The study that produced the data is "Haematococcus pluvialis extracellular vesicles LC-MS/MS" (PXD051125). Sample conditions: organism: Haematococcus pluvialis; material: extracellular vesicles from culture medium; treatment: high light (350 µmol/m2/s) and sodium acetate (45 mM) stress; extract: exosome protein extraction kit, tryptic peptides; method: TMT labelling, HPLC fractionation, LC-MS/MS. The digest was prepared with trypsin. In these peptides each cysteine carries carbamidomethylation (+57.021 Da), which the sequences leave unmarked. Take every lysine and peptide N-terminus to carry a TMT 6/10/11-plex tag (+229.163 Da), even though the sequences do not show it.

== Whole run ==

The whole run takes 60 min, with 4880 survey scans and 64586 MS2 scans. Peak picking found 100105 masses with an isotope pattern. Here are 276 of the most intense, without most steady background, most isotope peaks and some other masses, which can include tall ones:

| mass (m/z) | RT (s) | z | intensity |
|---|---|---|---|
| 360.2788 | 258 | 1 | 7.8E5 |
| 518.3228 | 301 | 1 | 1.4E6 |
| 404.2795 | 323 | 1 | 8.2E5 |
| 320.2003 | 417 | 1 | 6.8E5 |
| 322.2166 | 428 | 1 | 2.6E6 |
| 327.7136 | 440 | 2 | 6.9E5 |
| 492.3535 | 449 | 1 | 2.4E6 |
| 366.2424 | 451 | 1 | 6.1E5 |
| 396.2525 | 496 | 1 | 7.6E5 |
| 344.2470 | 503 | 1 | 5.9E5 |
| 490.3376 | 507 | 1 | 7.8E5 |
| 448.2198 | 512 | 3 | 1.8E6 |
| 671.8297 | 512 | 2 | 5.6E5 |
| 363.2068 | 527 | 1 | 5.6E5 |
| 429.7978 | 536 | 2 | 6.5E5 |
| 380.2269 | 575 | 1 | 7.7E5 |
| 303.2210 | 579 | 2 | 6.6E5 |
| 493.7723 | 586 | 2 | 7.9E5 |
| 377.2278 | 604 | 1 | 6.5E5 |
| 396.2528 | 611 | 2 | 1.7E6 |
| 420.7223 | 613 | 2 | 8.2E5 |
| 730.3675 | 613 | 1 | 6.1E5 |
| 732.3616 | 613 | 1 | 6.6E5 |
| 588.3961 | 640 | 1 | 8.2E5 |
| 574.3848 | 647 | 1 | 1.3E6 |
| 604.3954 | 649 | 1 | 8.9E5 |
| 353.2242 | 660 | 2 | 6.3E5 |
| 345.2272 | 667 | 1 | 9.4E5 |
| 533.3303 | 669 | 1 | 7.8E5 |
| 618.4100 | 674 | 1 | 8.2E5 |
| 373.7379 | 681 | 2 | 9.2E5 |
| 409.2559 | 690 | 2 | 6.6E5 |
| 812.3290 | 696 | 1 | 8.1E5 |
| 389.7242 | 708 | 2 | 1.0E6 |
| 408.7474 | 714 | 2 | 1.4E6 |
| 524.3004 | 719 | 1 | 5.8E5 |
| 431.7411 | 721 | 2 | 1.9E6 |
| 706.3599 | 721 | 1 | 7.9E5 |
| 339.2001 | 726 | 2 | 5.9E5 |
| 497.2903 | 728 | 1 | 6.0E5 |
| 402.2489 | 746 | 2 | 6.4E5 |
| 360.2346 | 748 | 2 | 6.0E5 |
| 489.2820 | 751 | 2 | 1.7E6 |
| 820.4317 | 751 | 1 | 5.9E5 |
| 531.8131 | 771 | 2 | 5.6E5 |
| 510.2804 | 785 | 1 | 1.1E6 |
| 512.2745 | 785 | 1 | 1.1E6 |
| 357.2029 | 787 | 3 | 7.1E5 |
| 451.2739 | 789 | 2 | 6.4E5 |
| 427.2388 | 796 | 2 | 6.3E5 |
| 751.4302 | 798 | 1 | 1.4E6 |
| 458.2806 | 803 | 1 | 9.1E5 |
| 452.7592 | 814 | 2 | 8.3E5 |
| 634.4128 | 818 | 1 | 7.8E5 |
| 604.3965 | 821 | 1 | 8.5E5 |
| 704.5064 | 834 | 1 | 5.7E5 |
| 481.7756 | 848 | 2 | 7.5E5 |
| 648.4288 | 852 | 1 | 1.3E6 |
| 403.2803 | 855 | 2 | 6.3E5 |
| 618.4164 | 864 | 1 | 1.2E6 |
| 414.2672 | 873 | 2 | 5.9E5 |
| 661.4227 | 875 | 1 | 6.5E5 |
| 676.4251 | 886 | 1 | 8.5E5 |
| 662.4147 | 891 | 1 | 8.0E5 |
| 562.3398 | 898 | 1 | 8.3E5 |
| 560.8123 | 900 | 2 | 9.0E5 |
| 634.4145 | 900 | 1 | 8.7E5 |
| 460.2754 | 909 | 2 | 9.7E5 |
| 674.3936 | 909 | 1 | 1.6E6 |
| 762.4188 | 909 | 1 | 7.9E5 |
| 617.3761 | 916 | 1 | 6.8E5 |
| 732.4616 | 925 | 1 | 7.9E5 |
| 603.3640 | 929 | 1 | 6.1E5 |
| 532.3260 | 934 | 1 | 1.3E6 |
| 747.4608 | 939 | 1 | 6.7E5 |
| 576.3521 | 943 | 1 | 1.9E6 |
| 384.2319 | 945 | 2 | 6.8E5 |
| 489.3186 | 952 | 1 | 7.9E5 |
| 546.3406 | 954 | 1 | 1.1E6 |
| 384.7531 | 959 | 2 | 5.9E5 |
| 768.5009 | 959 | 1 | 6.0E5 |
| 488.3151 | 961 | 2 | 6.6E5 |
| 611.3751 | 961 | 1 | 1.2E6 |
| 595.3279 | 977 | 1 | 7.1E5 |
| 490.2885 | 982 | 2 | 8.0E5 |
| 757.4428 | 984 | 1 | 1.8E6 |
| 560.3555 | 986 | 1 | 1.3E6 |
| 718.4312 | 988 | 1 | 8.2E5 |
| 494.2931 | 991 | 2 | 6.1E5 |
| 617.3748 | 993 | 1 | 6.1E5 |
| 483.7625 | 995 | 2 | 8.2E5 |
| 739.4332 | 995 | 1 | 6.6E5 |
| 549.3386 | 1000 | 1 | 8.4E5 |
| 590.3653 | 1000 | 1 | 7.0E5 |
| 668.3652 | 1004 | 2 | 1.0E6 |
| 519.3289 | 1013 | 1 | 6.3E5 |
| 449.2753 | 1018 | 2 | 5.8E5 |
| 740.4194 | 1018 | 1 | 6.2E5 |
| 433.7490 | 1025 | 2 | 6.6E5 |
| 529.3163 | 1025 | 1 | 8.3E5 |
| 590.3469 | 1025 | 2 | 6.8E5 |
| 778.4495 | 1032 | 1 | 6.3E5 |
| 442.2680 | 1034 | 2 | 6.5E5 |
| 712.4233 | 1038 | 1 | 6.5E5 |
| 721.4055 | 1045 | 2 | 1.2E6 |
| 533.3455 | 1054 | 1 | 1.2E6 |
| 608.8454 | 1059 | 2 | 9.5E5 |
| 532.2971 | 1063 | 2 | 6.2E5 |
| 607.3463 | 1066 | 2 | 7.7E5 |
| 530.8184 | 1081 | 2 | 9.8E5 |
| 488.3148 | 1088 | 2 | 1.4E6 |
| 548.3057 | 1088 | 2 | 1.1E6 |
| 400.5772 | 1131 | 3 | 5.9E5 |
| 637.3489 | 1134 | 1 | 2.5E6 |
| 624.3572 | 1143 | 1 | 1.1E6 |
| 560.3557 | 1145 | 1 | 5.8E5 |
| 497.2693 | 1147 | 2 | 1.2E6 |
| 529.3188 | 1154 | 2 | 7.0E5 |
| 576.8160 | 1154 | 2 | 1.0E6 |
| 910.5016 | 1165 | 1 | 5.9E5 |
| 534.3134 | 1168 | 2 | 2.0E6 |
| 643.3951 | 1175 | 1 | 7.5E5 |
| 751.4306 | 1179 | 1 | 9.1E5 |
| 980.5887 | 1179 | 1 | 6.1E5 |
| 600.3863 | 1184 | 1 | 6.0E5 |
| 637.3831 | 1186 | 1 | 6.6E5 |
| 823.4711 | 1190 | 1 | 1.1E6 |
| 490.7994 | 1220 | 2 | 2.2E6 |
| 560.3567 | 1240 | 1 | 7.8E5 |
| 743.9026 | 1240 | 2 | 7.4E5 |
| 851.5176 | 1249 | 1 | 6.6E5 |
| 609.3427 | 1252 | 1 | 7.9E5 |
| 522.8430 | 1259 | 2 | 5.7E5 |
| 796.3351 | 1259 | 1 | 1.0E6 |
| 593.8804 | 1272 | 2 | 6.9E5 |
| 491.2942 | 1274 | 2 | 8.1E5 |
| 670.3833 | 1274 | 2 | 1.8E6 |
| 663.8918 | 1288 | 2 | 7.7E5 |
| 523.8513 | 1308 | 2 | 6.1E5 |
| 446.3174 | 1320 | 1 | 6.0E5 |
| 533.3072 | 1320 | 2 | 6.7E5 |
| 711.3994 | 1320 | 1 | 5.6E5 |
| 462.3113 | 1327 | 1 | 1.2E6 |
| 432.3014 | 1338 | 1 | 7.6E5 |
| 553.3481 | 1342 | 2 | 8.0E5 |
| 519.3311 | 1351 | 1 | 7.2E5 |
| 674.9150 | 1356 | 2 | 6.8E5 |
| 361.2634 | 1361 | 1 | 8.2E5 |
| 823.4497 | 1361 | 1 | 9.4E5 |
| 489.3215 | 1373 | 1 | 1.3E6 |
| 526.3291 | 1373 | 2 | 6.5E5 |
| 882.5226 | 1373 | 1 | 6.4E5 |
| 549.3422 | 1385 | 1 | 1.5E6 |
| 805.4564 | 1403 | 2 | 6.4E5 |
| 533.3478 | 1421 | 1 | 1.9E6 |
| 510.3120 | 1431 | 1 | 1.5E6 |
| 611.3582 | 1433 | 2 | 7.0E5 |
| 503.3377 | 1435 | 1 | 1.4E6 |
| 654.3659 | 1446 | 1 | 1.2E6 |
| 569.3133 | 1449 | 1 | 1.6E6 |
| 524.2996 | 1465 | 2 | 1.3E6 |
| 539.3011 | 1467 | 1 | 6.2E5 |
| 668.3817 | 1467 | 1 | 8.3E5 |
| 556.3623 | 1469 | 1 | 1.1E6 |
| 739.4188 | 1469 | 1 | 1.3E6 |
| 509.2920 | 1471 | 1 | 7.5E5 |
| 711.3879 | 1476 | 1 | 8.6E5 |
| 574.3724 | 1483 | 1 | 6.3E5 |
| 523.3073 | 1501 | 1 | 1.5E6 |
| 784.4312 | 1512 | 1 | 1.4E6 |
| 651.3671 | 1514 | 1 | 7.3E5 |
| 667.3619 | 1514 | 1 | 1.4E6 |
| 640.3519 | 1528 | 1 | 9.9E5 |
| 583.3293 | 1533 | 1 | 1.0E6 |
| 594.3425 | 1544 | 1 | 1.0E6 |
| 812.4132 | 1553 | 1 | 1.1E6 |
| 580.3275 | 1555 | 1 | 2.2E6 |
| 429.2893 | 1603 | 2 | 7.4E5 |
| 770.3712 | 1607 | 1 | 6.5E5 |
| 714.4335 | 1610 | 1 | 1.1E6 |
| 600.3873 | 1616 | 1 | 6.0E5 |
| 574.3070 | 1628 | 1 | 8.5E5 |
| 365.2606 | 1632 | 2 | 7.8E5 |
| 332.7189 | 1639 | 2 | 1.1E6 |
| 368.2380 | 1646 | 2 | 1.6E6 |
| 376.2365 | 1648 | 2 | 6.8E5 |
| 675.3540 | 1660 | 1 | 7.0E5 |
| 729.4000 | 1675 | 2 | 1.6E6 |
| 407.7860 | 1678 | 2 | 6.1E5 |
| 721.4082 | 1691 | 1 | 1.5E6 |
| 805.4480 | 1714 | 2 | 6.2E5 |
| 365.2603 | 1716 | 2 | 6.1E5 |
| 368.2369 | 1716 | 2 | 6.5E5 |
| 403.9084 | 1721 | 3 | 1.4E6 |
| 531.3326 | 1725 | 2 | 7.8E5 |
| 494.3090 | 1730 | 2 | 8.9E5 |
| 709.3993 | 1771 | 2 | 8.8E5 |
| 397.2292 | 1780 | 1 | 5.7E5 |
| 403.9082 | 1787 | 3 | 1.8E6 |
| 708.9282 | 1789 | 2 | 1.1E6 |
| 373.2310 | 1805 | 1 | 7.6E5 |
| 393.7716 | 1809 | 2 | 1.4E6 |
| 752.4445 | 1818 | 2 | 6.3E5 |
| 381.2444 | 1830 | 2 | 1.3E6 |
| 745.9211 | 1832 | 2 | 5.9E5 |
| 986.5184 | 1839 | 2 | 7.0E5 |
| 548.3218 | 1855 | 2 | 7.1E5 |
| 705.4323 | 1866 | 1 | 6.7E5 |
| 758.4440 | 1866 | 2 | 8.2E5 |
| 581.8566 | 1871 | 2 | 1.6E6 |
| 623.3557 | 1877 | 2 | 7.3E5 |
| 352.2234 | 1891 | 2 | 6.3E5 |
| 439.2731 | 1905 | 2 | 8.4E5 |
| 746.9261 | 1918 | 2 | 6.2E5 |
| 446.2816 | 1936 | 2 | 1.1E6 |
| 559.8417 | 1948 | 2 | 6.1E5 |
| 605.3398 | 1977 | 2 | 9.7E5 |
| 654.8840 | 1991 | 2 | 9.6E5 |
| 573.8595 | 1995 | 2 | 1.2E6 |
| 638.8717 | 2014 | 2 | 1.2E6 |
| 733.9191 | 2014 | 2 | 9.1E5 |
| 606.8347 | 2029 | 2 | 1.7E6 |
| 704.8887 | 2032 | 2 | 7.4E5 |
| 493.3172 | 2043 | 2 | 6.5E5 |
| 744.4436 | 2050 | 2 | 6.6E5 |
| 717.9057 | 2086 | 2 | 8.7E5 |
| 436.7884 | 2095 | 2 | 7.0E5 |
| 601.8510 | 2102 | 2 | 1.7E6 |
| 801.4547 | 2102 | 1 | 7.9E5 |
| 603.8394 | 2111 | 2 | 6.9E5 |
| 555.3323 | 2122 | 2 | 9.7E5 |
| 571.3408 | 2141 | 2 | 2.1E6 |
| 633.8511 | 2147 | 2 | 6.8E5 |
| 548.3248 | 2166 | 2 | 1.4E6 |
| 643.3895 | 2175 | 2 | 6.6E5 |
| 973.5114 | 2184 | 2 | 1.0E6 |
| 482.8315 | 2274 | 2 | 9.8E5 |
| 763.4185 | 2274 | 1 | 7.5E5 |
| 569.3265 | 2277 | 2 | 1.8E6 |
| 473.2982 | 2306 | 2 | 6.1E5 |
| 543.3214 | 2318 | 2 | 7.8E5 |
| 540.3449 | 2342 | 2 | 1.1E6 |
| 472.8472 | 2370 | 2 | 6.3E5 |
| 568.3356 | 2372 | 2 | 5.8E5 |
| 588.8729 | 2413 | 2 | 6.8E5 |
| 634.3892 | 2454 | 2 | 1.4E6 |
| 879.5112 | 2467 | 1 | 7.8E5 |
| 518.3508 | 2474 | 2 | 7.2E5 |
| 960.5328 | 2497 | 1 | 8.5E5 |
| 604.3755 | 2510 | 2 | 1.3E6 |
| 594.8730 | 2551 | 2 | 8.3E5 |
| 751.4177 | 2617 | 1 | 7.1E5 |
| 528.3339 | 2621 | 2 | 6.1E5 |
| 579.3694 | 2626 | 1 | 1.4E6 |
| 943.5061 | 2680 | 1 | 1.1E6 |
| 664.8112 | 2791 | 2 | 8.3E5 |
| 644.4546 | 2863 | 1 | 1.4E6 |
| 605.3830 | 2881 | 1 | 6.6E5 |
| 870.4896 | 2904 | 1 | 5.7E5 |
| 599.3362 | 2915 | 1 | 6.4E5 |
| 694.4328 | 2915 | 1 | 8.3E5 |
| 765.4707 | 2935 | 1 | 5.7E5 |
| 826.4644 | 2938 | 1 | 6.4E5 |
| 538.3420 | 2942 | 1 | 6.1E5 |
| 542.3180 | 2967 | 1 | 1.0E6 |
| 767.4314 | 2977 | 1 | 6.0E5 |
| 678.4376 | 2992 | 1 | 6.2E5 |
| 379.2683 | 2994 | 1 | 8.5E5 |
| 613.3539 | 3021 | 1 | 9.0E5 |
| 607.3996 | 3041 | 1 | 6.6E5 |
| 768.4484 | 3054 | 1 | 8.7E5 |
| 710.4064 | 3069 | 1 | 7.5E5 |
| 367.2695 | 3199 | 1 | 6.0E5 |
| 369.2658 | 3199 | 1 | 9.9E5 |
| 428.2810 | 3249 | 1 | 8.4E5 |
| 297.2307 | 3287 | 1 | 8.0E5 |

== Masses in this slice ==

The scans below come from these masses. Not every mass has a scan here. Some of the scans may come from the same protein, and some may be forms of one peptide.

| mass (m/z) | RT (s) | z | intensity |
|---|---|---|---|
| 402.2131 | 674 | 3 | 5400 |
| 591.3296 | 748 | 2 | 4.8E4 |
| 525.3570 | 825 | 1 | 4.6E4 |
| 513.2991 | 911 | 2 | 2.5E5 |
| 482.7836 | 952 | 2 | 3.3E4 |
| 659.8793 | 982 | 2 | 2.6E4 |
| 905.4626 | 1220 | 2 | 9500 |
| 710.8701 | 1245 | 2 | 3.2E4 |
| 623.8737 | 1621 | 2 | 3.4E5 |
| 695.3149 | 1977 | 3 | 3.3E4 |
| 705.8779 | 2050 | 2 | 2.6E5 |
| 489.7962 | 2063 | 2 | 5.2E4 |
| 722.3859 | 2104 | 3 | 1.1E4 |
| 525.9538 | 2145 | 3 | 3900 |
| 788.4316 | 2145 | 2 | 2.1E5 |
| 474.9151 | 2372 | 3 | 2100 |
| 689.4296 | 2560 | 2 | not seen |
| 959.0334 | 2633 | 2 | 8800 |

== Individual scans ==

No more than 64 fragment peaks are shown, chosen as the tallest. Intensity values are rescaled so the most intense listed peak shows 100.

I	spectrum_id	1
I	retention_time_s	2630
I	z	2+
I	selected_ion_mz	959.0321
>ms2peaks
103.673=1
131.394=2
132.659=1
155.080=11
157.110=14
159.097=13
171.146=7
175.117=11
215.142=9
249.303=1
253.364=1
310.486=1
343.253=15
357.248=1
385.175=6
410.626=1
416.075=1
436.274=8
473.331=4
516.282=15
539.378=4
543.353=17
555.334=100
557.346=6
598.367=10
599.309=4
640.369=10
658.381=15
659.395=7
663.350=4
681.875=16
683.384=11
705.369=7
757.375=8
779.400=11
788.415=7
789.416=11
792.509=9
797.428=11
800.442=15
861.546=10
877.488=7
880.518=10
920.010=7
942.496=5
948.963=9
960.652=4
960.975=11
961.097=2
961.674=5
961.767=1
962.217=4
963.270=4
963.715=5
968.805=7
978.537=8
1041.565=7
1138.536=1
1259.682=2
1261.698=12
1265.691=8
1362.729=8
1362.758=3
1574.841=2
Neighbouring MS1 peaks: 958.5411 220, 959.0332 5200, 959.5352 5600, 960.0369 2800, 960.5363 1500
Interpreted peaks: 175.117 is y1 +R | 543.353 is y5 | 658.381 is y6 +D | 1265.691 is y13 | 1362.729 is y14 +P | 681.875 is y14 2+ | 1574.841 is y16 +PD | 343.253 is b1 +L | 555.334 is b3 +PD | 877.488 is b7 | 1259.682 is b11 | 640.369 is y6-H2O | 779.400 is y16-NH3 2+ | 155.080 is internal PG
First choice: LPDPGPAPGIDDGLVVR
Chance of being right: 0.90
Other possibilities: none in contention
Source protein: Bifunctional lysine-specific demethylase and histidyl-hydroxylase (HaLaN_03269, A0A699YGH7, Haematococcus lacustris)

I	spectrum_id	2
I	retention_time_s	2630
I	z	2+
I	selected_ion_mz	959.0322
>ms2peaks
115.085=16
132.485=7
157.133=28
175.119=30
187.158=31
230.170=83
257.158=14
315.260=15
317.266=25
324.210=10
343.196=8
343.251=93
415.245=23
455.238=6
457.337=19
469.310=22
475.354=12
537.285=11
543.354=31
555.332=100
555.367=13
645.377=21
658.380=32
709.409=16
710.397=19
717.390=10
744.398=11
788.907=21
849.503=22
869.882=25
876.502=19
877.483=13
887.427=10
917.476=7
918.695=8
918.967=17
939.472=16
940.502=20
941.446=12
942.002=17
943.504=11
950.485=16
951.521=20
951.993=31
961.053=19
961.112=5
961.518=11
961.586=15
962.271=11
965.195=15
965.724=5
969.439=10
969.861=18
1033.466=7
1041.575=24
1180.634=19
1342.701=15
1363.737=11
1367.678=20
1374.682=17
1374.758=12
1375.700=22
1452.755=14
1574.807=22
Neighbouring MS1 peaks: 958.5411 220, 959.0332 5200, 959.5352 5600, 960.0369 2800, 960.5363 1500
The same precursor as scan 1 and at about the same time. Recurring here: scan 1's b1, b3, b7, y1, y5, y6 and y16.
Interpreted peaks: 175.119 is y1 +R | 543.354 is y5 | 658.380 is y6 +D | 943.504 is y9 +GID | 1574.807 is y16 | 343.251 is b1 +L | 555.332 is b3 +PD | 709.409 is b5 +PG | 877.483 is b7 +PA | 1374.682 is b12 | 257.158 is y2-NH3 | 469.310 is y4-NH3 | 315.260 is a1 | 230.170 is cleaved tag
First choice: LPDPGPAPGIDDGLVVR
Chance of being right: 0.99
Other possibilities: none in contention
Source protein: Bifunctional lysine-specific demethylase and histidyl-hydroxylase (HaLaN_03269, A0A699YGH7, Haematococcus lacustris)

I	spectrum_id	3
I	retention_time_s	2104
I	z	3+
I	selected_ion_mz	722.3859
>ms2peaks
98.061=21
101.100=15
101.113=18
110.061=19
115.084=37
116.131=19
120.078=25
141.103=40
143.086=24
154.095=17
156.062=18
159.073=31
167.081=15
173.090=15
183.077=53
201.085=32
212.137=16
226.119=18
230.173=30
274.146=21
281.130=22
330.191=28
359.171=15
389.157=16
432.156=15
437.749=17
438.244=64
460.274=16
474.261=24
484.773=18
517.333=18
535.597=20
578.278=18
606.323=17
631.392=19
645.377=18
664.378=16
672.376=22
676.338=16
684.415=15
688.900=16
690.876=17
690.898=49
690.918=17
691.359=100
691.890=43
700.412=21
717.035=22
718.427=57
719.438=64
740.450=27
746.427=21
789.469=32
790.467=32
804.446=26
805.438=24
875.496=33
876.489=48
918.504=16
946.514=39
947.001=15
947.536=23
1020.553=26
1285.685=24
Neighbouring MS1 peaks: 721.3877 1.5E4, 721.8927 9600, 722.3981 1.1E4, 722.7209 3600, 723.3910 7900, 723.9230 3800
Interpreted peaks: 631.392 is y4 | 718.427 is y5 +S | 789.469 is y6 +A | 918.504 is y7 +E | 578.278 is b3 +M[+15.9949]SN | 691.359 is b4 +L | 804.446 is b5 +L | 875.496 is b6 +A | 946.514 is b7 +A | 159.073 is y2-H2O | 700.412 is y5-H2O | 740.450 is b5-CH4SO | 645.377 is internal EASK | 790.467 is y6 M+1
First choice: M[+15.9949]SNLLAAEATEASKPAS
Chance of being right: 0.99
Other possibilities: none in contention
Source protein: Aldo_ket_red domain-containing protein (HaLaN_13457, A0A699Z5U4, Haematococcus lacustris)

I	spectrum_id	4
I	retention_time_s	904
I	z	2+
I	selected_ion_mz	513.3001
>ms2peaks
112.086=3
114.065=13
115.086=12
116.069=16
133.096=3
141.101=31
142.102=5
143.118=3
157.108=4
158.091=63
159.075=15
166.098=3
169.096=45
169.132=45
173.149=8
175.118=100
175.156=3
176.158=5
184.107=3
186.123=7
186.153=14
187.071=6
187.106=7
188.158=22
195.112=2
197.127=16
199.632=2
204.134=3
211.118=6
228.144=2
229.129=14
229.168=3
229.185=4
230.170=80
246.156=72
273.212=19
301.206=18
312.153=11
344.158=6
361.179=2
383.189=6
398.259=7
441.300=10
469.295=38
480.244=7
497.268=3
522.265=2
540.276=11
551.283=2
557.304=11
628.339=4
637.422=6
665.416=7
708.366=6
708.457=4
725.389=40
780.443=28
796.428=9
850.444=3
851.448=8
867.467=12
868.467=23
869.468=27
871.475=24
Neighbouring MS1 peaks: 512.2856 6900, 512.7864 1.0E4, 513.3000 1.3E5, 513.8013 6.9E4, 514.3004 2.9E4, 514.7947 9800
Interpreted peaks: 175.118 is y1 +R | 246.156 is y2 +A | 361.179 is y3 +D | 557.304 is y5 +PV | 628.339 is y6 +A | 725.389 is y7 +P | 301.206 is b1 +A | 398.259 is b2 +P | 469.295 is b3 +A | 665.416 is b5 +PV | 780.443 is b6 +D | 157.108 is y1-H2O | 158.091 is y1-NH3 | 228.144 is y2-H2O | 229.129 is y2-NH3 | 344.158 is y3-NH3 | 540.276 is y5-NH3 | 708.366 is y7-NH3 | 273.212 is a1 | 441.300 is a3 | 637.422 is a5 | 141.101 is internal PA-CO | 159.075 is internal DA-CO | 169.096 is internal PA | 169.132 is internal PV-CO | 187.071 is internal DA | 197.127 is internal PV | 312.153 is internal PVD | 383.189 is internal APVD | 480.244 is internal PAPVD | 551.283 is internal PAPVDA | 112.086 is Imm-R-NH3 | 230.170 is cleaved tag
First choice: APAPVDAR
Chance of being right: 0.99
Other possibilities: none in contention
Source protein: F-ATPase protein 6 (HaLaN_12278, A0A699Z097, Haematococcus lacustris)

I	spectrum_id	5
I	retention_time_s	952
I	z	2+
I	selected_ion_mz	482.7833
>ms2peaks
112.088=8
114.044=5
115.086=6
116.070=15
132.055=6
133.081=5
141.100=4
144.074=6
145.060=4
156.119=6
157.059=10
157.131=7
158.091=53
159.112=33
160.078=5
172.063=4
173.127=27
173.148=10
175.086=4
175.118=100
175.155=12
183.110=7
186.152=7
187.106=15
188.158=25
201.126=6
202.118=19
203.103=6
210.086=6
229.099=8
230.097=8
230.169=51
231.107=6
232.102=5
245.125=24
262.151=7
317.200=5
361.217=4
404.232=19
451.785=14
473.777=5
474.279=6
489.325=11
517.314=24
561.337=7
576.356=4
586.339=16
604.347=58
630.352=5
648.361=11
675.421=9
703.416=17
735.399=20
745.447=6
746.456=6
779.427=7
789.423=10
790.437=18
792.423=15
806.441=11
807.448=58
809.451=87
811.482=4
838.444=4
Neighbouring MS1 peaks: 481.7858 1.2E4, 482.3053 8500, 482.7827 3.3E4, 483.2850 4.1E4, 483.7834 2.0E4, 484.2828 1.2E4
Interpreted peaks: 175.118 is y1 +R | 262.151 is y2 +S | 361.217 is y3 +V | 561.337 is y5 +IS | 648.361 is y6 +S | 317.200 is b1 +S | 404.232 is b2 +S | 517.314 is b3 +I | 604.347 is b4 +S | 703.416 is b5 +V | 790.437 is b6 +S | 158.091 is y1-NH3 | 245.125 is y2-NH3 | 630.352 is y6-H2O | 586.339 is b4-H2O | 489.325 is a3 | 675.421 is a5 | 473.777 is p-H2O 2+ | 112.088 is Imm-R-NH3 | 230.169 is cleaved tag | 474.279 is p-H2O 2+ M+1
First choice: SSISVSR
Chance of being right: 0.98
Other possibilities: none in contention
Source protein: Keratin, type II cytoskeletal 6B (KRT6B, P04259, Homo sapiens) (or a close relative), a common contaminant

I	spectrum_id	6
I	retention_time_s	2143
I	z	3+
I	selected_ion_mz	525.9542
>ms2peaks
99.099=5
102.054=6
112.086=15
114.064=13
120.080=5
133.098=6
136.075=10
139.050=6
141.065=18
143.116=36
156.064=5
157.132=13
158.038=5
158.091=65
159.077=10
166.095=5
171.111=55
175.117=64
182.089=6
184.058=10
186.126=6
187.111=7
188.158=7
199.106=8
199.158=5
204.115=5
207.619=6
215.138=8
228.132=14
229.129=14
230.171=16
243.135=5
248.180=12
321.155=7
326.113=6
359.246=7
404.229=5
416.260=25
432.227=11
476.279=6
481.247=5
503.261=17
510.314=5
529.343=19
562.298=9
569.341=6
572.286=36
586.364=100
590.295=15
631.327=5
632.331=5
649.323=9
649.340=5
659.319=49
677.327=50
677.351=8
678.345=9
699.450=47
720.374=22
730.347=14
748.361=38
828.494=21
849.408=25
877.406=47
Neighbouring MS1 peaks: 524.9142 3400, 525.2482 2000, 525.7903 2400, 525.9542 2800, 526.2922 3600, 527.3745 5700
Interpreted peaks: 175.117 is y1 +R | 416.260 is y4 +GLA | 529.343 is y5 +L | 586.364 is y6 +G | 699.450 is y7 +L | 828.494 is y8 +E | 432.227 is b2 +DS | 503.261 is b3 +A | 590.295 is b4 +S | 677.327 is b5 +S | 748.361 is b6 +A | 877.406 is b7 +E | 158.091 is y1-NH3 | 229.129 is y2-NH3 | 569.341 is y6-NH3 | 572.286 is b4-H2O | 659.319 is b5-H2O | 730.347 is b6-H2O | 404.229 is a2 | 562.298 is a4 | 849.408 is a7 | 141.065 is internal SA-H2O | 143.116 is internal LG-CO | 159.077 is internal SA | 171.111 is internal LG | 215.138 is internal EL-CO | 228.132 is internal GLG | 243.135 is internal EL | 102.054 is Imm-E | 112.086 is Imm-R-NH3 | 230.171 is cleaved tag
First choice: DSASSAELGLGLAR
Chance of being right: 0.99
Other possibilities: none in contention
Source protein: glucose-6-phosphate dehydrogenase (NADP(+)) (HaLaN_06758, A0A699YMF8, Haematococcus lacustris)

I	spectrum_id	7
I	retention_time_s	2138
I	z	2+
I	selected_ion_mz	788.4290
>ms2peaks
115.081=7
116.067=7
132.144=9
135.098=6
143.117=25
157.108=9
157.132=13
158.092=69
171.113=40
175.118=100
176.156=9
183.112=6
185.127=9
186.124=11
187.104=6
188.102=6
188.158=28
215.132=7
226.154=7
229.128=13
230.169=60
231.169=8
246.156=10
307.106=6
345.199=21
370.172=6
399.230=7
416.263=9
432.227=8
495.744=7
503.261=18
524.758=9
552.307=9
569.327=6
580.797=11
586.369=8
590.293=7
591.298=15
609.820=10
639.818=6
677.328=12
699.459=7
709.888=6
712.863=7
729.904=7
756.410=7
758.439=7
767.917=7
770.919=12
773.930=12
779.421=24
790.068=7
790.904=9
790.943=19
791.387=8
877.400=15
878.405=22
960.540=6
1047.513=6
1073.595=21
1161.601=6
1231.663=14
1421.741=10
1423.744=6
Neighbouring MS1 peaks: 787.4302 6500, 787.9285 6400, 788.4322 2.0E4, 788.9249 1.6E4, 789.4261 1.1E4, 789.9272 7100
The same neutral mass as scan 6, at another charge and at about the same time. Shared peaks include scan 6's b3, b4, b5, b7, y1, y4, y6 and y7.
Interpreted peaks: 175.118 is y1 +R | 246.156 is y2 +A | 416.263 is y4 +GL | 586.369 is y6 +GL | 699.459 is y7 +L | 1073.595 is y11 | 1231.663 is y13 +SA | 345.199 is b1 +D | 432.227 is b2 +S | 503.261 is b3 +A | 590.293 is b4 +S | 677.328 is b5 +S | 877.400 is b7 +AE | 1047.513 is b9 +LG | 157.108 is y1-H2O | 158.092 is y1-NH3 | 229.128 is y2-NH3 | 399.230 is y4-NH3 | 779.421 is p-H2O 2+ | 143.117 is internal LG-CO | 157.132 is internal LA-CO | 171.113 is internal LG | 185.127 is internal LA | 230.169 is cleaved tag
First choice: DSASSAELGLGLAR
Chance of being right: 0.99
Other possibilities: none in contention
Source protein: glucose-6-phosphate dehydrogenase (NADP(+)) (HaLaN_06758, A0A699YMF8, Haematococcus lacustris)

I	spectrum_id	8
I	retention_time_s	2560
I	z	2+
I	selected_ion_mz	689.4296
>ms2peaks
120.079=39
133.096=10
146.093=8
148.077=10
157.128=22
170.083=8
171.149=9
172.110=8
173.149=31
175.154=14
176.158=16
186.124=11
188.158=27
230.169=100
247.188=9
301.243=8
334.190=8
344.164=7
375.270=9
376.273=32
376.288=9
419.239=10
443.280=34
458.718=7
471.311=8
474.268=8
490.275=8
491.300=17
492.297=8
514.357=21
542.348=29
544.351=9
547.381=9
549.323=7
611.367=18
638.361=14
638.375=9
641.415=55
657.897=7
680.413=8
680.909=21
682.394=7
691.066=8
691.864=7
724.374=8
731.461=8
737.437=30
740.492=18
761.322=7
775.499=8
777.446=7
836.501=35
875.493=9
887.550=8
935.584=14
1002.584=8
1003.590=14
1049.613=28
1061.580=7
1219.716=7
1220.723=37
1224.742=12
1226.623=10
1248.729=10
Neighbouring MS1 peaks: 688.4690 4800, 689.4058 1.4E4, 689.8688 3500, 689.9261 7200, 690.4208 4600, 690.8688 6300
Interpreted peaks: 376.273 is y1 +K | 491.300 is y2 +D | 638.375 is y3 +F | 737.437 is y4 +V | 836.501 is y5 +V | 935.584 is y6 +V | 1049.613 is y7 +N | 443.280 is b2 +VN | 542.348 is b3 +V | 641.415 is b4 +V | 740.492 is b5 +V | 887.550 is b6 +F | 1002.584 is b7 +D | 474.268 is y2-NH3 | 301.243 is a1 | 514.357 is a3 | 680.413 is p-H2O 2+ | 680.909 is p-NH3 2+ | 120.079 is Imm-F | 230.169 is cleaved tag
First choice: VNVVVFDK
Chance of being right: 0.99
Other possibilities: none in contention
Source protein: HMA domain-containing protein (HaLaN_09767, A0A699Z3H7, Haematococcus lacustris)

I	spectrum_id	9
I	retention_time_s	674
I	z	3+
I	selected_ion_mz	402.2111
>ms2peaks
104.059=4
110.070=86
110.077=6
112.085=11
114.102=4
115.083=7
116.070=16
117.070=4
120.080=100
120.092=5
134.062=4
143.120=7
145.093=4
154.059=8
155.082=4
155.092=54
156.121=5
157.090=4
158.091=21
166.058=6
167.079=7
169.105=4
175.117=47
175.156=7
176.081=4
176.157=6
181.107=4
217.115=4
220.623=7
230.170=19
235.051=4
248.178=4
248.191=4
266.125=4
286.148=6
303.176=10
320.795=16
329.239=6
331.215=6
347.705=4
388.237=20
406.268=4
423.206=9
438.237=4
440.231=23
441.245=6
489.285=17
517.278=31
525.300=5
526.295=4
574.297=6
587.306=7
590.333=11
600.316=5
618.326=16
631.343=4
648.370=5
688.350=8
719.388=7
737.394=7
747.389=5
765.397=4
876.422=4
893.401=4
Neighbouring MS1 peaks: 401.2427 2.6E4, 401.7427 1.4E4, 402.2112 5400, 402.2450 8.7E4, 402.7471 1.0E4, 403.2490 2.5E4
Interpreted peaks: 175.117 is y1 +R | 303.176 is y2 +Q | 440.231 is y3 +H | 220.623 is y3 2+ | 587.306 is y4 +F | 688.350 is y5 +T | 331.215 is b1 +T | 388.237 is b2 +G | 517.278 is b3 +E | 618.326 is b4 +T | 765.397 is b5 +F | 158.091 is y1-NH3 | 286.148 is y2-NH3 | 423.206 is y3-NH3 | 600.316 is b4-H2O | 747.389 is b5-H2O | 489.285 is a3 | 590.333 is a4 | 266.125 is internal HQ | 110.070 is Imm-H | 112.085 is Imm-R-NH3 | 120.080 is Imm-F | 230.170 is cleaved tag
First choice: TGETFHQR
Chance of being right: 0.99
Other possibilities: none in contention
Source protein: DNA-directed RNA polymerase (rpoBd, A0A0S2IE35, Haematococcus lacustris)

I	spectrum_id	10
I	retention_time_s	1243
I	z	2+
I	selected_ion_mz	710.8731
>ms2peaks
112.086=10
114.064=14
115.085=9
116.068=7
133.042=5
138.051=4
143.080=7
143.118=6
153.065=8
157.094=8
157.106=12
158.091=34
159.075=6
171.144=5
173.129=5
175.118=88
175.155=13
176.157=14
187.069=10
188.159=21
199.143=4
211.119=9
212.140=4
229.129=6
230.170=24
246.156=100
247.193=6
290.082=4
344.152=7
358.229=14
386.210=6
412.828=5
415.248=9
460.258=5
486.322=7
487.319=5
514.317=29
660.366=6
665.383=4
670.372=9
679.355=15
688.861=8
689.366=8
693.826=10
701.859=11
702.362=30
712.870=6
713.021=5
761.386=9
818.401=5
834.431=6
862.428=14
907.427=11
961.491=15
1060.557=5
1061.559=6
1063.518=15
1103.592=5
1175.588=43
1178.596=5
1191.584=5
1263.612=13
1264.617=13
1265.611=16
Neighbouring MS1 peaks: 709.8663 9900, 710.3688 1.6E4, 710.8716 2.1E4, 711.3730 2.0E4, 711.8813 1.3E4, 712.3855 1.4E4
Interpreted peaks: 175.118 is y1 +R | 246.156 is y2 +A | 660.366 is y6 | 907.427 is y8 +SC | 1063.518 is y10 +GV | 358.229 is b1 +Q | 415.248 is b2 +G | 514.317 is b3 +V | 761.386 is b5 +SC | 862.428 is b6 +T | 961.491 is b7 +V | 1060.557 is b8 +V | 1175.588 is b9 +D | 158.091 is y1-NH3 | 229.129 is y2-NH3 | 344.152 is y3-NH3 | 486.322 is a3 | 834.431 is a6 | 701.859 is p-H2O 2+ | 702.362 is p-NH3 2+ | 159.075 is internal DA-CO | 187.069 is internal DA | 199.143 is internal VV | 112.086 is Imm-R-NH3 | 133.042 is Imm-C(cam) | 230.170 is cleaved tag | 1061.559 is b8 M+1
First choice: QGVSCTVVDAR
Chance of being right: 0.99
Other possibilities: none in contention
Source protein: 1-deoxy-D-xylulose-5-phosphate synthase (dxs, A0A0F6PJK5, Haematococcus lacustris)

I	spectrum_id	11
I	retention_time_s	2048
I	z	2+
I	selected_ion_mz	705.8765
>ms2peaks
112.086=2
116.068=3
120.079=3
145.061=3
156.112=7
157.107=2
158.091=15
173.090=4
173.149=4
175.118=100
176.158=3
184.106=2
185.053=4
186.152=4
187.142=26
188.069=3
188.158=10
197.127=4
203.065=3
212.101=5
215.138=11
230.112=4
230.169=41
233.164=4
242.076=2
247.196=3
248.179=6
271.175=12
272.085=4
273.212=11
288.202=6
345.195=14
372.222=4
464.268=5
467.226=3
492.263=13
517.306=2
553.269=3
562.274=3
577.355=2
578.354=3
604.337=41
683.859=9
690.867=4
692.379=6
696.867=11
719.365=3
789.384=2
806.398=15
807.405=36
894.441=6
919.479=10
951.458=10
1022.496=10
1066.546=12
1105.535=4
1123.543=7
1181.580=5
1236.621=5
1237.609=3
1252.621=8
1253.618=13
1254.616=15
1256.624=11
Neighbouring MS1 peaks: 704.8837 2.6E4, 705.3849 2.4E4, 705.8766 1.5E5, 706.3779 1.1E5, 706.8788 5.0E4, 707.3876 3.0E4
Interpreted peaks: 175.118 is y1 +R | 288.202 is y2 +I | 517.306 is y5 +GAT | 604.337 is y6 +S | 719.365 is y7 +D | 806.398 is y8 +S | 919.479 is y9 +I | 1066.546 is y10 +F | 345.195 is b1 +D | 492.263 is b2 +F | 692.379 is b4 +IS | 807.405 is b5 +D | 894.441 is b6 +S | 951.458 is b7 +G | 1022.496 is b8 +A | 1123.543 is b9 +T | 1236.621 is b10 +I | 157.107 is y1-H2O | 158.091 is y1-NH3 | 271.175 is y2-NH3 | 372.222 is y3-NH3 | 1105.535 is b9-H2O | 464.268 is a2 | 577.355 is a3 | 696.867 is p-H2O 2+ | 145.061 is internal SG | 173.090 is internal AT | 185.053 is internal SD-H2O | 187.142 is internal TI-CO | 197.127 is internal TI-H2O | 203.065 is internal SD | 212.101 is internal GAT-H2O | 215.138 is internal TI | 230.112 is internal GAT | 112.086 is Imm-R-NH3 | 120.079 is Imm-F | 230.169 is cleaved tag
First choice: DFISDSGATIR
Chance of being right: 0.99
Other possibilities: none in contention
Source protein: K Homology domain-containing protein (HaLaN_14532, A0A699ZFZ2, Haematococcus lacustris)

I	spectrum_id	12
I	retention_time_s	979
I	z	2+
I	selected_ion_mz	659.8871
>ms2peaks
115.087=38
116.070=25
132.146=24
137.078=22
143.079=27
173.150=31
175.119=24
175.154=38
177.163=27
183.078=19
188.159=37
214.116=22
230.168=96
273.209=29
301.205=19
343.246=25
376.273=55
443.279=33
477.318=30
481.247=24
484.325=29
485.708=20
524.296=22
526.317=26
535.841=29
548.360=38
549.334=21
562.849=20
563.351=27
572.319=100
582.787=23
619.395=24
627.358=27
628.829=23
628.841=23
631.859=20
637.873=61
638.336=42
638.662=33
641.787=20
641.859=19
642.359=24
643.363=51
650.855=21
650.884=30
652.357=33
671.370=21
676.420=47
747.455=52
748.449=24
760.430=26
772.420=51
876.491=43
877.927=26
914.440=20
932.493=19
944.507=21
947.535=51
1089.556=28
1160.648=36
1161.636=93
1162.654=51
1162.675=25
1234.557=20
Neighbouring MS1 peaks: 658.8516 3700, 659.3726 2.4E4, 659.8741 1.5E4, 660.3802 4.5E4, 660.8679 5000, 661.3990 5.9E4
Interpreted peaks: 376.273 is y1 +K | 477.318 is y2 +T | 548.360 is y3 +A | 619.395 is y4 +A | 676.420 is y5 +G | 747.455 is y6 +A | 876.491 is y7 +E | 947.535 is y8 +A | 301.205 is b1 +A | 443.279 is b3 +AA | 572.319 is b4 +E | 643.363 is b5 +A | 273.209 is a1 | 650.884 is p-H2O 2+ | 230.168 is cleaved tag
First choice: AAAEAGAATK
Chance of being right: 0.99
Other possibilities: none in contention
Source protein: Uncharacterized protein (HaLaN_30691, A0A6A0AHV9, Haematococcus lacustris)

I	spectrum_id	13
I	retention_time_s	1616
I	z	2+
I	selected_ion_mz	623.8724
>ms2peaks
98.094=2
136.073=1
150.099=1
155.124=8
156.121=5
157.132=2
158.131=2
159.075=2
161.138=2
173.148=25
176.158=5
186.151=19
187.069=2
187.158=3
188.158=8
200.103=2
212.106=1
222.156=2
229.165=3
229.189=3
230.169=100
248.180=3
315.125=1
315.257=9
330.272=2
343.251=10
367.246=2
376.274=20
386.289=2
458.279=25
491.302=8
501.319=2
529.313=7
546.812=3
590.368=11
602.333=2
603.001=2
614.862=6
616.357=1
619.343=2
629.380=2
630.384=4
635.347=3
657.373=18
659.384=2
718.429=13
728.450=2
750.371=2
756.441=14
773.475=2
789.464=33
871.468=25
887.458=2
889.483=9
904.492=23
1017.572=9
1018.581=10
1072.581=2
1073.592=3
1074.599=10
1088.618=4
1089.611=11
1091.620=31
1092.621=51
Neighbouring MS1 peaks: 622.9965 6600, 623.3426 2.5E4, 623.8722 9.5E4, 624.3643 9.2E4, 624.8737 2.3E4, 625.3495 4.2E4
Interpreted peaks: 376.274 is y1 +K | 491.302 is y2 +D | 590.368 is y3 +V | 718.429 is y4 +Q | 789.464 is y5 +A | 904.492 is y6 +D | 343.251 is b1 +L | 458.279 is b2 +D | 529.313 is b3 +A | 657.373 is b4 +Q | 756.441 is b5 +V | 871.468 is b6 +D | 887.458 is y6-NH3 | 315.257 is a1 | 501.319 is a3 | 629.380 is a4 | 728.450 is a5 | 614.862 is p-H2O 2+ | 315.125 is internal DAQ | 230.169 is cleaved tag
First choice: LDAQVDK
Chance of being right: 0.99
Other possibilities: none in contention
Source protein: Uncharacterized protein (HaLaN_23524, A0A699ZSB1, Haematococcus lacustris)

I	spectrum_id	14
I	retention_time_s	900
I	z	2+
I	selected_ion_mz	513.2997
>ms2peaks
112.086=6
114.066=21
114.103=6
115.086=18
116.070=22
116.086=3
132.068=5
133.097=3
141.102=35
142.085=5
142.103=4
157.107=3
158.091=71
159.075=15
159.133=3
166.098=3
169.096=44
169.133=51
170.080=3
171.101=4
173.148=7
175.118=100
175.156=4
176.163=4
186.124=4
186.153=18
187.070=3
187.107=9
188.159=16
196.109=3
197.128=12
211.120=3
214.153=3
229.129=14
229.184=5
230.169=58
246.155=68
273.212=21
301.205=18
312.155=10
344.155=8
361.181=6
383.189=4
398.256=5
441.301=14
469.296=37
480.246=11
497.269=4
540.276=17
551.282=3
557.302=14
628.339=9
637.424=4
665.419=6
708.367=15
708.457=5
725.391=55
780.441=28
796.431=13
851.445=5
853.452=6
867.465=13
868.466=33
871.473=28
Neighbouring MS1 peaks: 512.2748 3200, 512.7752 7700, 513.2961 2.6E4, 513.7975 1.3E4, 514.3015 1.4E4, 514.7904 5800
Same precursor as scan 4 and at about the same time. Recurring here: scan 4's b5, b6, y1, y2, y3, y5, y6 and y7.
Interpreted peaks: 175.118 is y1 +R | 246.155 is y2 +A | 361.181 is y3 +D | 557.302 is y5 +PV | 628.339 is y6 +A | 725.391 is y7 +P | 301.205 is b1 +A | 398.256 is b2 +P | 469.296 is b3 +A | 665.419 is b5 +PV | 780.441 is b6 +D | 157.107 is y1-H2O | 158.091 is y1-NH3 | 229.129 is y2-NH3 | 344.155 is y3-NH3 | 540.276 is y5-NH3 | 708.367 is y7-NH3 | 273.212 is a1 | 441.301 is a3 | 637.424 is a5 | 141.102 is internal PA-CO | 159.075 is internal DA-CO | 169.096 is internal PA | 169.133 is internal PV-CO | 187.070 is internal DA | 197.128 is internal PV | 312.155 is internal PVD | 383.189 is internal APVD | 480.246 is internal PAPVD | 551.282 is internal PAPVDA | 112.086 is Imm-R-NH3 | 230.169 is cleaved tag | 142.103 is internal PA-CO M+1
First choice: APAPVDAR
Chance of being right: 0.95
Other possibilities: none in contention
Source protein: F-ATPase protein 6 (HaLaN_12278, A0A699Z097, Haematococcus lacustris)

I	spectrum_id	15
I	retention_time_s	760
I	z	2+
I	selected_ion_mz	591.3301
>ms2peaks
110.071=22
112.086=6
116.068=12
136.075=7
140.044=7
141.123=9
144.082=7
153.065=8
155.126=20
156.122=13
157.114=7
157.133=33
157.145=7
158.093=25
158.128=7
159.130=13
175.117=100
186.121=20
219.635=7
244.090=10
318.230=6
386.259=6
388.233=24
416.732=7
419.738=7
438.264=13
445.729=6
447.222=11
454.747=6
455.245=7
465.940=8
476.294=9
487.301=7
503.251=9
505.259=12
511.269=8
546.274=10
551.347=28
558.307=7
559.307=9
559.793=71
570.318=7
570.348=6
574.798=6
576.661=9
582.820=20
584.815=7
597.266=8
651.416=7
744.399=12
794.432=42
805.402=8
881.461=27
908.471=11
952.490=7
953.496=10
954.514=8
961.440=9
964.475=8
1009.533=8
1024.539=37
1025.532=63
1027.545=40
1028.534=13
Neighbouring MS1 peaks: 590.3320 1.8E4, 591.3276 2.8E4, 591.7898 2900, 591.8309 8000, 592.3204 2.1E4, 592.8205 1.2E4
Interpreted peaks: 175.117 is y1 +R | 388.233 is y3 +NV | 503.251 is y4 +D | 744.399 is y6 +LQ | 881.461 is y7 +H | 438.264 is b2 +AH | 551.347 is b3 +L | 794.432 is b5 +QD | 908.471 is b6 +N | 454.747 is b6 2+ | 158.093 is y1-NH3 | 445.729 is b6-H2O 2+ | 582.820 is p-NH3 2+ | 110.071 is Imm-H | 112.086 is Imm-R-NH3 | 455.245 is b6 2+ M+1
First choice: AHLQDNVR
Chance of being right: 0.99
Other possibilities: none in contention
Source protein: Aldo_ket_red domain-containing protein (HaLaN_13457, A0A699Z5U4, Haematococcus lacustris)

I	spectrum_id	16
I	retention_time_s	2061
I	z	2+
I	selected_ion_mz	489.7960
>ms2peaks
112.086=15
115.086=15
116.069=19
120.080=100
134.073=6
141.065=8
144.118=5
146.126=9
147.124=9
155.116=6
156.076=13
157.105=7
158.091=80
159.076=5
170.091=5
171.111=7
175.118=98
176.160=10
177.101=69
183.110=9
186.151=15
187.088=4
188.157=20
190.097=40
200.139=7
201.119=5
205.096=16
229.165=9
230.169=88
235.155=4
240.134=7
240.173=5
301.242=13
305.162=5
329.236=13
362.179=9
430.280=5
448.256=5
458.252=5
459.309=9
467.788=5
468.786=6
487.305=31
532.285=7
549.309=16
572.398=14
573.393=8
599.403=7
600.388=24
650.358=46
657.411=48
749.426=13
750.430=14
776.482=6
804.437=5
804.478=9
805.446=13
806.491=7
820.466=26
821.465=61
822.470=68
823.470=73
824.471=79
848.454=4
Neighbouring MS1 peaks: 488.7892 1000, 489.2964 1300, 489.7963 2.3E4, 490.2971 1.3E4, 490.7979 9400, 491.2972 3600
Interpreted peaks: 175.118 is y1 +R | 549.309 is y5 | 650.358 is y6 +T | 329.236 is b1 +V | 430.280 is b2 +T | 487.305 is b3 +G | 600.388 is b4 +L | 657.411 is b5 +G | 804.478 is b6 +F | 158.091 is y1-NH3 | 305.162 is y2-NH3 | 362.179 is y3-NH3 | 532.285 is y5-NH3 | 301.242 is a1 | 459.309 is a3 | 776.482 is a6 | 112.086 is Imm-R-NH3 | 120.080 is Imm-F | 230.169 is cleaved tag
First choice: VTGLGFR
Chance of being right: 0.90
Other possibilities: none in contention
Source protein: Uncharacterized protein (HaLaN_23018, A0A699ZQL3, Haematococcus lacustris)

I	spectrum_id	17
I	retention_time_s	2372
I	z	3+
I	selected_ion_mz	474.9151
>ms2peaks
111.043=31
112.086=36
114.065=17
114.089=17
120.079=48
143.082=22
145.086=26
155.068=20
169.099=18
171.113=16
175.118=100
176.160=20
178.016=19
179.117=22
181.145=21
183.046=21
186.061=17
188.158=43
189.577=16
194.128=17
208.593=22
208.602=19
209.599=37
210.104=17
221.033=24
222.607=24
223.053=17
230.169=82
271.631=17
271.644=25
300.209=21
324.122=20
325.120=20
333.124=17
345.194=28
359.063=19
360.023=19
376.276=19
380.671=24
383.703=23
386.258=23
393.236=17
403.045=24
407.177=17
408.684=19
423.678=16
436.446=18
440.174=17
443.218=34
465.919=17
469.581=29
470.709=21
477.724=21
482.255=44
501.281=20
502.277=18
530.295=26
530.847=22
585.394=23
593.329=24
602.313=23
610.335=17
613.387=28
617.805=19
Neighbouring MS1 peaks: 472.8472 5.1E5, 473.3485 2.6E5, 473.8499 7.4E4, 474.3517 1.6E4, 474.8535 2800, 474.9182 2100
Interpreted peaks: none
First choice: none found

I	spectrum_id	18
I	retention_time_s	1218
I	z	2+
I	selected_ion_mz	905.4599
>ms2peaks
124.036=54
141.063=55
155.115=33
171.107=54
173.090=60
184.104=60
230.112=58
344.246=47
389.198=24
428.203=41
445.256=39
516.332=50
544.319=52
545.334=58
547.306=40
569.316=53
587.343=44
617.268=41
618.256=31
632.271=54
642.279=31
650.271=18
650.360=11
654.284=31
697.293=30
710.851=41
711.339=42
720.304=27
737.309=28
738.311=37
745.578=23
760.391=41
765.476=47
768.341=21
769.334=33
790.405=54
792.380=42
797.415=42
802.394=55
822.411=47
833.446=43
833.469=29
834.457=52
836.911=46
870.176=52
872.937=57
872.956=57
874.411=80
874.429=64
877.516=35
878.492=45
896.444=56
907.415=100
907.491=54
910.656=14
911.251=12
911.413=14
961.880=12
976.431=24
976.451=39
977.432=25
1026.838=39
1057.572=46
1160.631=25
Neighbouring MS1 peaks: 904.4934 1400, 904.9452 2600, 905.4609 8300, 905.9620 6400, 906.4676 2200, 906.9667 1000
Interpreted peaks: 976.451 is y8 | 834.457 is b5 | 896.444 is p-H2O 2+
First choice: IYDGRTGETFHQ[+0.9840]R
Chance of being right: 0.25
Other possibilities: IYDGRTGETFHQR as its M+1 isotope - 0.10
Source protein: DNA-directed RNA polymerase (rpoBd, A0A0S2IE35, Haematococcus lacustris), if the peptide is right

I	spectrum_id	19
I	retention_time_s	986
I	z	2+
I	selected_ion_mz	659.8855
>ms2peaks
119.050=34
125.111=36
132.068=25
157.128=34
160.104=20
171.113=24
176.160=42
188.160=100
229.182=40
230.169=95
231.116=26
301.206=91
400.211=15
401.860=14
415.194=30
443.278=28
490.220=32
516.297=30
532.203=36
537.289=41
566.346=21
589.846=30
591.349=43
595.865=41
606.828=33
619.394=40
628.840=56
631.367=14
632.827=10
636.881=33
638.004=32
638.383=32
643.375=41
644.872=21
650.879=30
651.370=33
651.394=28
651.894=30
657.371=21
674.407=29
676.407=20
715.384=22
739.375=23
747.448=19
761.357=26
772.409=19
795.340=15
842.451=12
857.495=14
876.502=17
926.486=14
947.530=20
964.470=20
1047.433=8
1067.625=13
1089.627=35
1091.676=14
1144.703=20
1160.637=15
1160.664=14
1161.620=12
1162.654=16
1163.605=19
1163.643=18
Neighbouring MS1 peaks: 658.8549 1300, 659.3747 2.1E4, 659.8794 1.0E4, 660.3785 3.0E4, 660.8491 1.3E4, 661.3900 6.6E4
The same precursor as scan 12 and at about the same time. The peaks in common include scan 12's b1, b3, y4, y6, y7 and y8.
Interpreted peaks: 619.394 is y4 | 747.448 is y6 +AG | 876.502 is y7 +E | 947.530 is y8 +A | 301.206 is b1 +A | 443.278 is b3 +AA | 842.451 is b8 | 650.879 is p-H2O 2+ | 651.370 is p-NH3 2+ | 230.169 is cleaved tag
First choice: AAAEAGAATK
Chance of being right: 0.99
Other possibilities: none in contention
Source protein: Uncharacterized protein (HaLaN_30691, A0A6A0AHV9, Haematococcus lacustris)

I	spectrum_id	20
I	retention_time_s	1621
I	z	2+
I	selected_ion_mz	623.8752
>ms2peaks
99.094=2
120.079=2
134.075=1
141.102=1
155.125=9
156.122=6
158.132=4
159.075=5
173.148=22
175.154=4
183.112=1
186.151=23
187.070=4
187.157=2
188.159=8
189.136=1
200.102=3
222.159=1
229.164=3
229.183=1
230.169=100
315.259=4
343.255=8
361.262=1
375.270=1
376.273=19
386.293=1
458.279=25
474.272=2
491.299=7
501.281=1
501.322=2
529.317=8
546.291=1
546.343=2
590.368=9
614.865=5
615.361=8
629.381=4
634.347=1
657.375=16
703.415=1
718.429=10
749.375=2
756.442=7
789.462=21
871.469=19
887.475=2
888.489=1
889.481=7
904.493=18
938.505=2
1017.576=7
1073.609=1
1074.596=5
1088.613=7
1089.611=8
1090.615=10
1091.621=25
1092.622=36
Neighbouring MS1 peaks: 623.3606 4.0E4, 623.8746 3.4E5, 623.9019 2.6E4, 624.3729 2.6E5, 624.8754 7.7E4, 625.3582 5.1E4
The same precursor as scan 13 and at about the same time. Recurring here: that scan's b5, b6, y1, y2, y3, y4, y5 and y6.
Interpreted peaks: 376.273 is y1 +K | 491.299 is y2 +D | 590.368 is y3 +V | 718.429 is y4 +Q | 789.462 is y5 +A | 904.493 is y6 +D | 343.255 is b1 +L | 458.279 is b2 +D | 529.317 is b3 +A | 657.375 is b4 +Q | 756.442 is b5 +V | 871.469 is b6 +D | 474.272 is y2-NH3 | 315.259 is a1 | 501.322 is a3 | 629.381 is a4 | 614.865 is p-H2O 2+ | 615.361 is p-NH3 2+ | 230.169 is cleaved tag
First choice: LDAQVDK
Chance of being right: 0.99
Other possibilities: none in contention
Source protein: Uncharacterized protein (HaLaN_23524, A0A699ZSB1, Haematococcus lacustris)

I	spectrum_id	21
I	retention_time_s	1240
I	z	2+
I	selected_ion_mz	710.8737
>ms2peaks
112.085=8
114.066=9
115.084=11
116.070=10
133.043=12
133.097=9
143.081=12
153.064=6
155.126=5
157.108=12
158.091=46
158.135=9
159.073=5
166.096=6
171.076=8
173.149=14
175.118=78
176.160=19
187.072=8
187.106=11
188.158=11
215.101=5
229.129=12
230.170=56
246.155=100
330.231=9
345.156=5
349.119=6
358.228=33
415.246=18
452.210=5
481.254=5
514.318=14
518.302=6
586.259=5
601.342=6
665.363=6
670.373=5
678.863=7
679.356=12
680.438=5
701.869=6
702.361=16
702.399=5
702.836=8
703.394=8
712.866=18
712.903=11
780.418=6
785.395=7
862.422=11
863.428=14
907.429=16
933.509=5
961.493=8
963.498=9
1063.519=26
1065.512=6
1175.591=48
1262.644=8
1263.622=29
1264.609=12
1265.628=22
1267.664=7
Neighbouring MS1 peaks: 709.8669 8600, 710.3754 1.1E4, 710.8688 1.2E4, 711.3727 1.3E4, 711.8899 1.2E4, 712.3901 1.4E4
Same precursor as scan 10 and at about the same time. Shared peaks include scan 10's b3, b6, b7, b9, y1, y2, y8 and y10.
Interpreted peaks: 175.118 is y1 +R | 246.155 is y2 +A | 907.429 is y8 | 1063.519 is y10 +GV | 358.228 is b1 +Q | 415.246 is b2 +G | 514.318 is b3 +V | 601.342 is b4 +S | 862.422 is b6 +CT | 961.493 is b7 +V | 1175.591 is b9 +VD | 157.108 is y1-H2O | 158.091 is y1-NH3 | 229.129 is y2-NH3 | 330.231 is a1 | 701.869 is p-H2O 2+ | 702.361 is p-NH3 2+ | 187.072 is internal DA | 187.106 is internal VS | 215.101 is internal VD | 349.119 is internal SCT | 133.043 is Imm-C(cam) | 230.170 is cleaved tag
First choice: QGVSCTVVDAR
Chance of being right: 0.99
Other possibilities: none in contention
Source protein: 1-deoxy-D-xylulose-5-phosphate synthase (dxs, A0A0F6PJK5, Haematococcus lacustris)

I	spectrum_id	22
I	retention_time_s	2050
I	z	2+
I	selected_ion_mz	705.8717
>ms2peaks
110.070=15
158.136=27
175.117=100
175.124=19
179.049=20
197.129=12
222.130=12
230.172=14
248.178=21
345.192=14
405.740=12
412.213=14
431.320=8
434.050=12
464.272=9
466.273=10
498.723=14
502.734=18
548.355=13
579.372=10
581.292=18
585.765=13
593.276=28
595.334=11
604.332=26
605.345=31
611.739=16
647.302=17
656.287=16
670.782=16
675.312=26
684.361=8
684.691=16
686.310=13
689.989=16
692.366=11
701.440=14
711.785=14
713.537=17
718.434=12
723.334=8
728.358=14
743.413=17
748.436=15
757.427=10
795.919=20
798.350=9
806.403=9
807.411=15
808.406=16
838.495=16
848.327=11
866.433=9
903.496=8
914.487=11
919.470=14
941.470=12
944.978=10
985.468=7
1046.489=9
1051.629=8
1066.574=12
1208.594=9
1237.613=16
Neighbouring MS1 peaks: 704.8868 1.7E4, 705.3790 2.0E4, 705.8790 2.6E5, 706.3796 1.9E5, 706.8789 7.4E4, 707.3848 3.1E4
The same precursor as scan 11 and at about the same time. Recurring here: scan 11's b1, b4, b5, y1, y6, y8 and y9.
Interpreted peaks: 175.117 is y1 +R | 604.332 is y6 | 806.403 is y8 +SD | 919.470 is y9 +I | 1066.574 is y10 +F | 345.192 is b1 +D | 605.345 is b3 +FI | 692.366 is b4 +S | 807.411 is b5 +D | 464.272 is a2
First choice: DFISDSGATIR
Chance of being right: 0.95
Other possibilities: none in contention
Source protein: K Homology domain-containing protein (HaLaN_14532, A0A699ZFZ2, Haematococcus lacustris)

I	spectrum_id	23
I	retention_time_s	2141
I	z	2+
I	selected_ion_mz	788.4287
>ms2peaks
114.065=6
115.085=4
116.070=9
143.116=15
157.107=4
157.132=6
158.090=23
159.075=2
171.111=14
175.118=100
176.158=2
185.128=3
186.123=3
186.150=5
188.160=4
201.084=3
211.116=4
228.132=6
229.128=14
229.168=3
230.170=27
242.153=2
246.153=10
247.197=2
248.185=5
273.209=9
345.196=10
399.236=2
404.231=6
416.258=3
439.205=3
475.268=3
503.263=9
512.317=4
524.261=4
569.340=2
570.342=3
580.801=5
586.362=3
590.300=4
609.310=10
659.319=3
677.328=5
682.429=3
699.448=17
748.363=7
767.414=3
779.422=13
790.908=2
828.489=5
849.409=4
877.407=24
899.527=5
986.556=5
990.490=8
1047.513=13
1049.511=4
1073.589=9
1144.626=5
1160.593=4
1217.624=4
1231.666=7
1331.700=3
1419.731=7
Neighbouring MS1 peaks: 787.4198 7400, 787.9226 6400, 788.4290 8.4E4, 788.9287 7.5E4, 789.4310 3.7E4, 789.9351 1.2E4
Same precursor as scan 7 and at about the same time. Recurring here: that scan's b9, y1, y2, y4, y6, y7, y11 and y13.
Interpreted peaks: 175.118 is y1 +R | 246.153 is y2 +A | 416.258 is y4 +GL | 586.362 is y6 +GL | 699.448 is y7 +L | 828.489 is y8 +E | 899.527 is y9 +A | 986.556 is y10 +S | 1073.589 is y11 +S | 1144.626 is y12 +A | 1231.666 is y13 +S | 345.196 is b1 +D | 503.263 is b3 +SA | 590.300 is b4 +S | 677.328 is b5 +S | 748.363 is b6 +A | 877.407 is b7 +E | 990.490 is b8 +L | 1047.513 is b9 +G | 1160.593 is b10 +L | 1217.624 is b11 +G | 157.107 is y1-H2O | 158.090 is y1-NH3 | 229.128 is y2-NH3 | 399.236 is y4-NH3 | 512.317 is y5-NH3 | 569.340 is y6-NH3 | 682.429 is y7-NH3 | 659.319 is b5-H2O | 404.231 is a2 | 475.268 is a3 | 849.409 is a7 | 779.422 is p-H2O 2+ | 143.116 is internal LG-CO | 157.132 is internal LA-CO | 159.075 is internal SA | 171.111 is internal LG | 185.128 is internal LA | 201.084 is internal AE | 228.132 is internal GLG | 230.170 is cleaved tag
First choice: DSASSAELGLGLAR
Chance of being right: 0.99
Other possibilities: none in contention
Source protein: glucose-6-phosphate dehydrogenase (NADP(+)) (HaLaN_06758, A0A699YMF8, Haematococcus lacustris)

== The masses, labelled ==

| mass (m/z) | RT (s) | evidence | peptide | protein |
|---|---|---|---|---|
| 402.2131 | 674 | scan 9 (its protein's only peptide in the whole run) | TGETFHQR | rpoBd (rests on one peptide) |
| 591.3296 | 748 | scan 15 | AHLQDNVR | Aldo_ket_red domain-containing protein (A0A699Z5U4) |
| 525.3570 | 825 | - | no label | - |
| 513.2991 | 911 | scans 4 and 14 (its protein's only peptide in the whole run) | APAPVDAR | F-ATPase protein 6 (A0A699Z097) (rests on one peptide) |
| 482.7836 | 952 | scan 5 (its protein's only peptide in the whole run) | SSISVSR | KRT6B of Homo sapiens (or a close relative), a contaminant (rests on one peptide) |
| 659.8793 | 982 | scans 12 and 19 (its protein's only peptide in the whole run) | AAAEAGAATK | Uncharacterized protein (A0A6A0AHV9) (rests on one peptide) |
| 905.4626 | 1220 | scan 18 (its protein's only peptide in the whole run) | IYDGRTGETFHQ[+0.9840]R (only a guess) | rpoBd, if the peptide is right (rests on one peptide) |
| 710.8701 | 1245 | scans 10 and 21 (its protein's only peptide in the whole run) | QGVSCTVVDAR | dxs (rests on one peptide) |
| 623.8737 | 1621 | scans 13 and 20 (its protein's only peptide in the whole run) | LDAQVDK | Uncharacterized protein (A0A699ZSB1) (rests on one peptide) |
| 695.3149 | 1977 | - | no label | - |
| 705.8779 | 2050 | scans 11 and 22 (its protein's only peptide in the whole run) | DFISDSGATIR | K Homology domain-containing protein (A0A699ZFZ2) (rests on one peptide) |
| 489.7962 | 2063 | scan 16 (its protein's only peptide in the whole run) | VTGLGFR | Uncharacterized protein (A0A699ZQL3) (rests on one peptide) |
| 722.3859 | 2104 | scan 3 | M[+15.9949]SNLLAAEATEASKPAS | Aldo_ket_red domain-containing protein (A0A699Z5U4) |
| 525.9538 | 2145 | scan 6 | DSASSAELGLGLAR | glucose-6-phosphate dehydrogenase (NADP(+)) (A0A699YMF8) |
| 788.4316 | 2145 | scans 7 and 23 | DSASSAELGLGLAR | glucose-6-phosphate dehydrogenase (NADP(+)) (A0A699YMF8) |
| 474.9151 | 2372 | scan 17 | no label | - |
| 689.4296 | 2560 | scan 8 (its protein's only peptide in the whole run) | VNVVVFDK | HMA domain-containing protein (A0A699Z3H7) (rests on one peptide) |
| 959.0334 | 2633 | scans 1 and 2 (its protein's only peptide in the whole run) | LPDPGPAPGIDDGLVVR | Bifunctional lysine-specific demethylase and histidyl-hydroxylase (A0A699YGH7) (rests on one peptide) |

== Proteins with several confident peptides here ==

- Scans 3 and 15: 2 peptides of Aldo_ket_red domain-containing protein (HaLaN_13457, A0A699Z5U4, Haematococcus lacustris). These scans cover residues 244-251 and 294-310 of its 310 residues.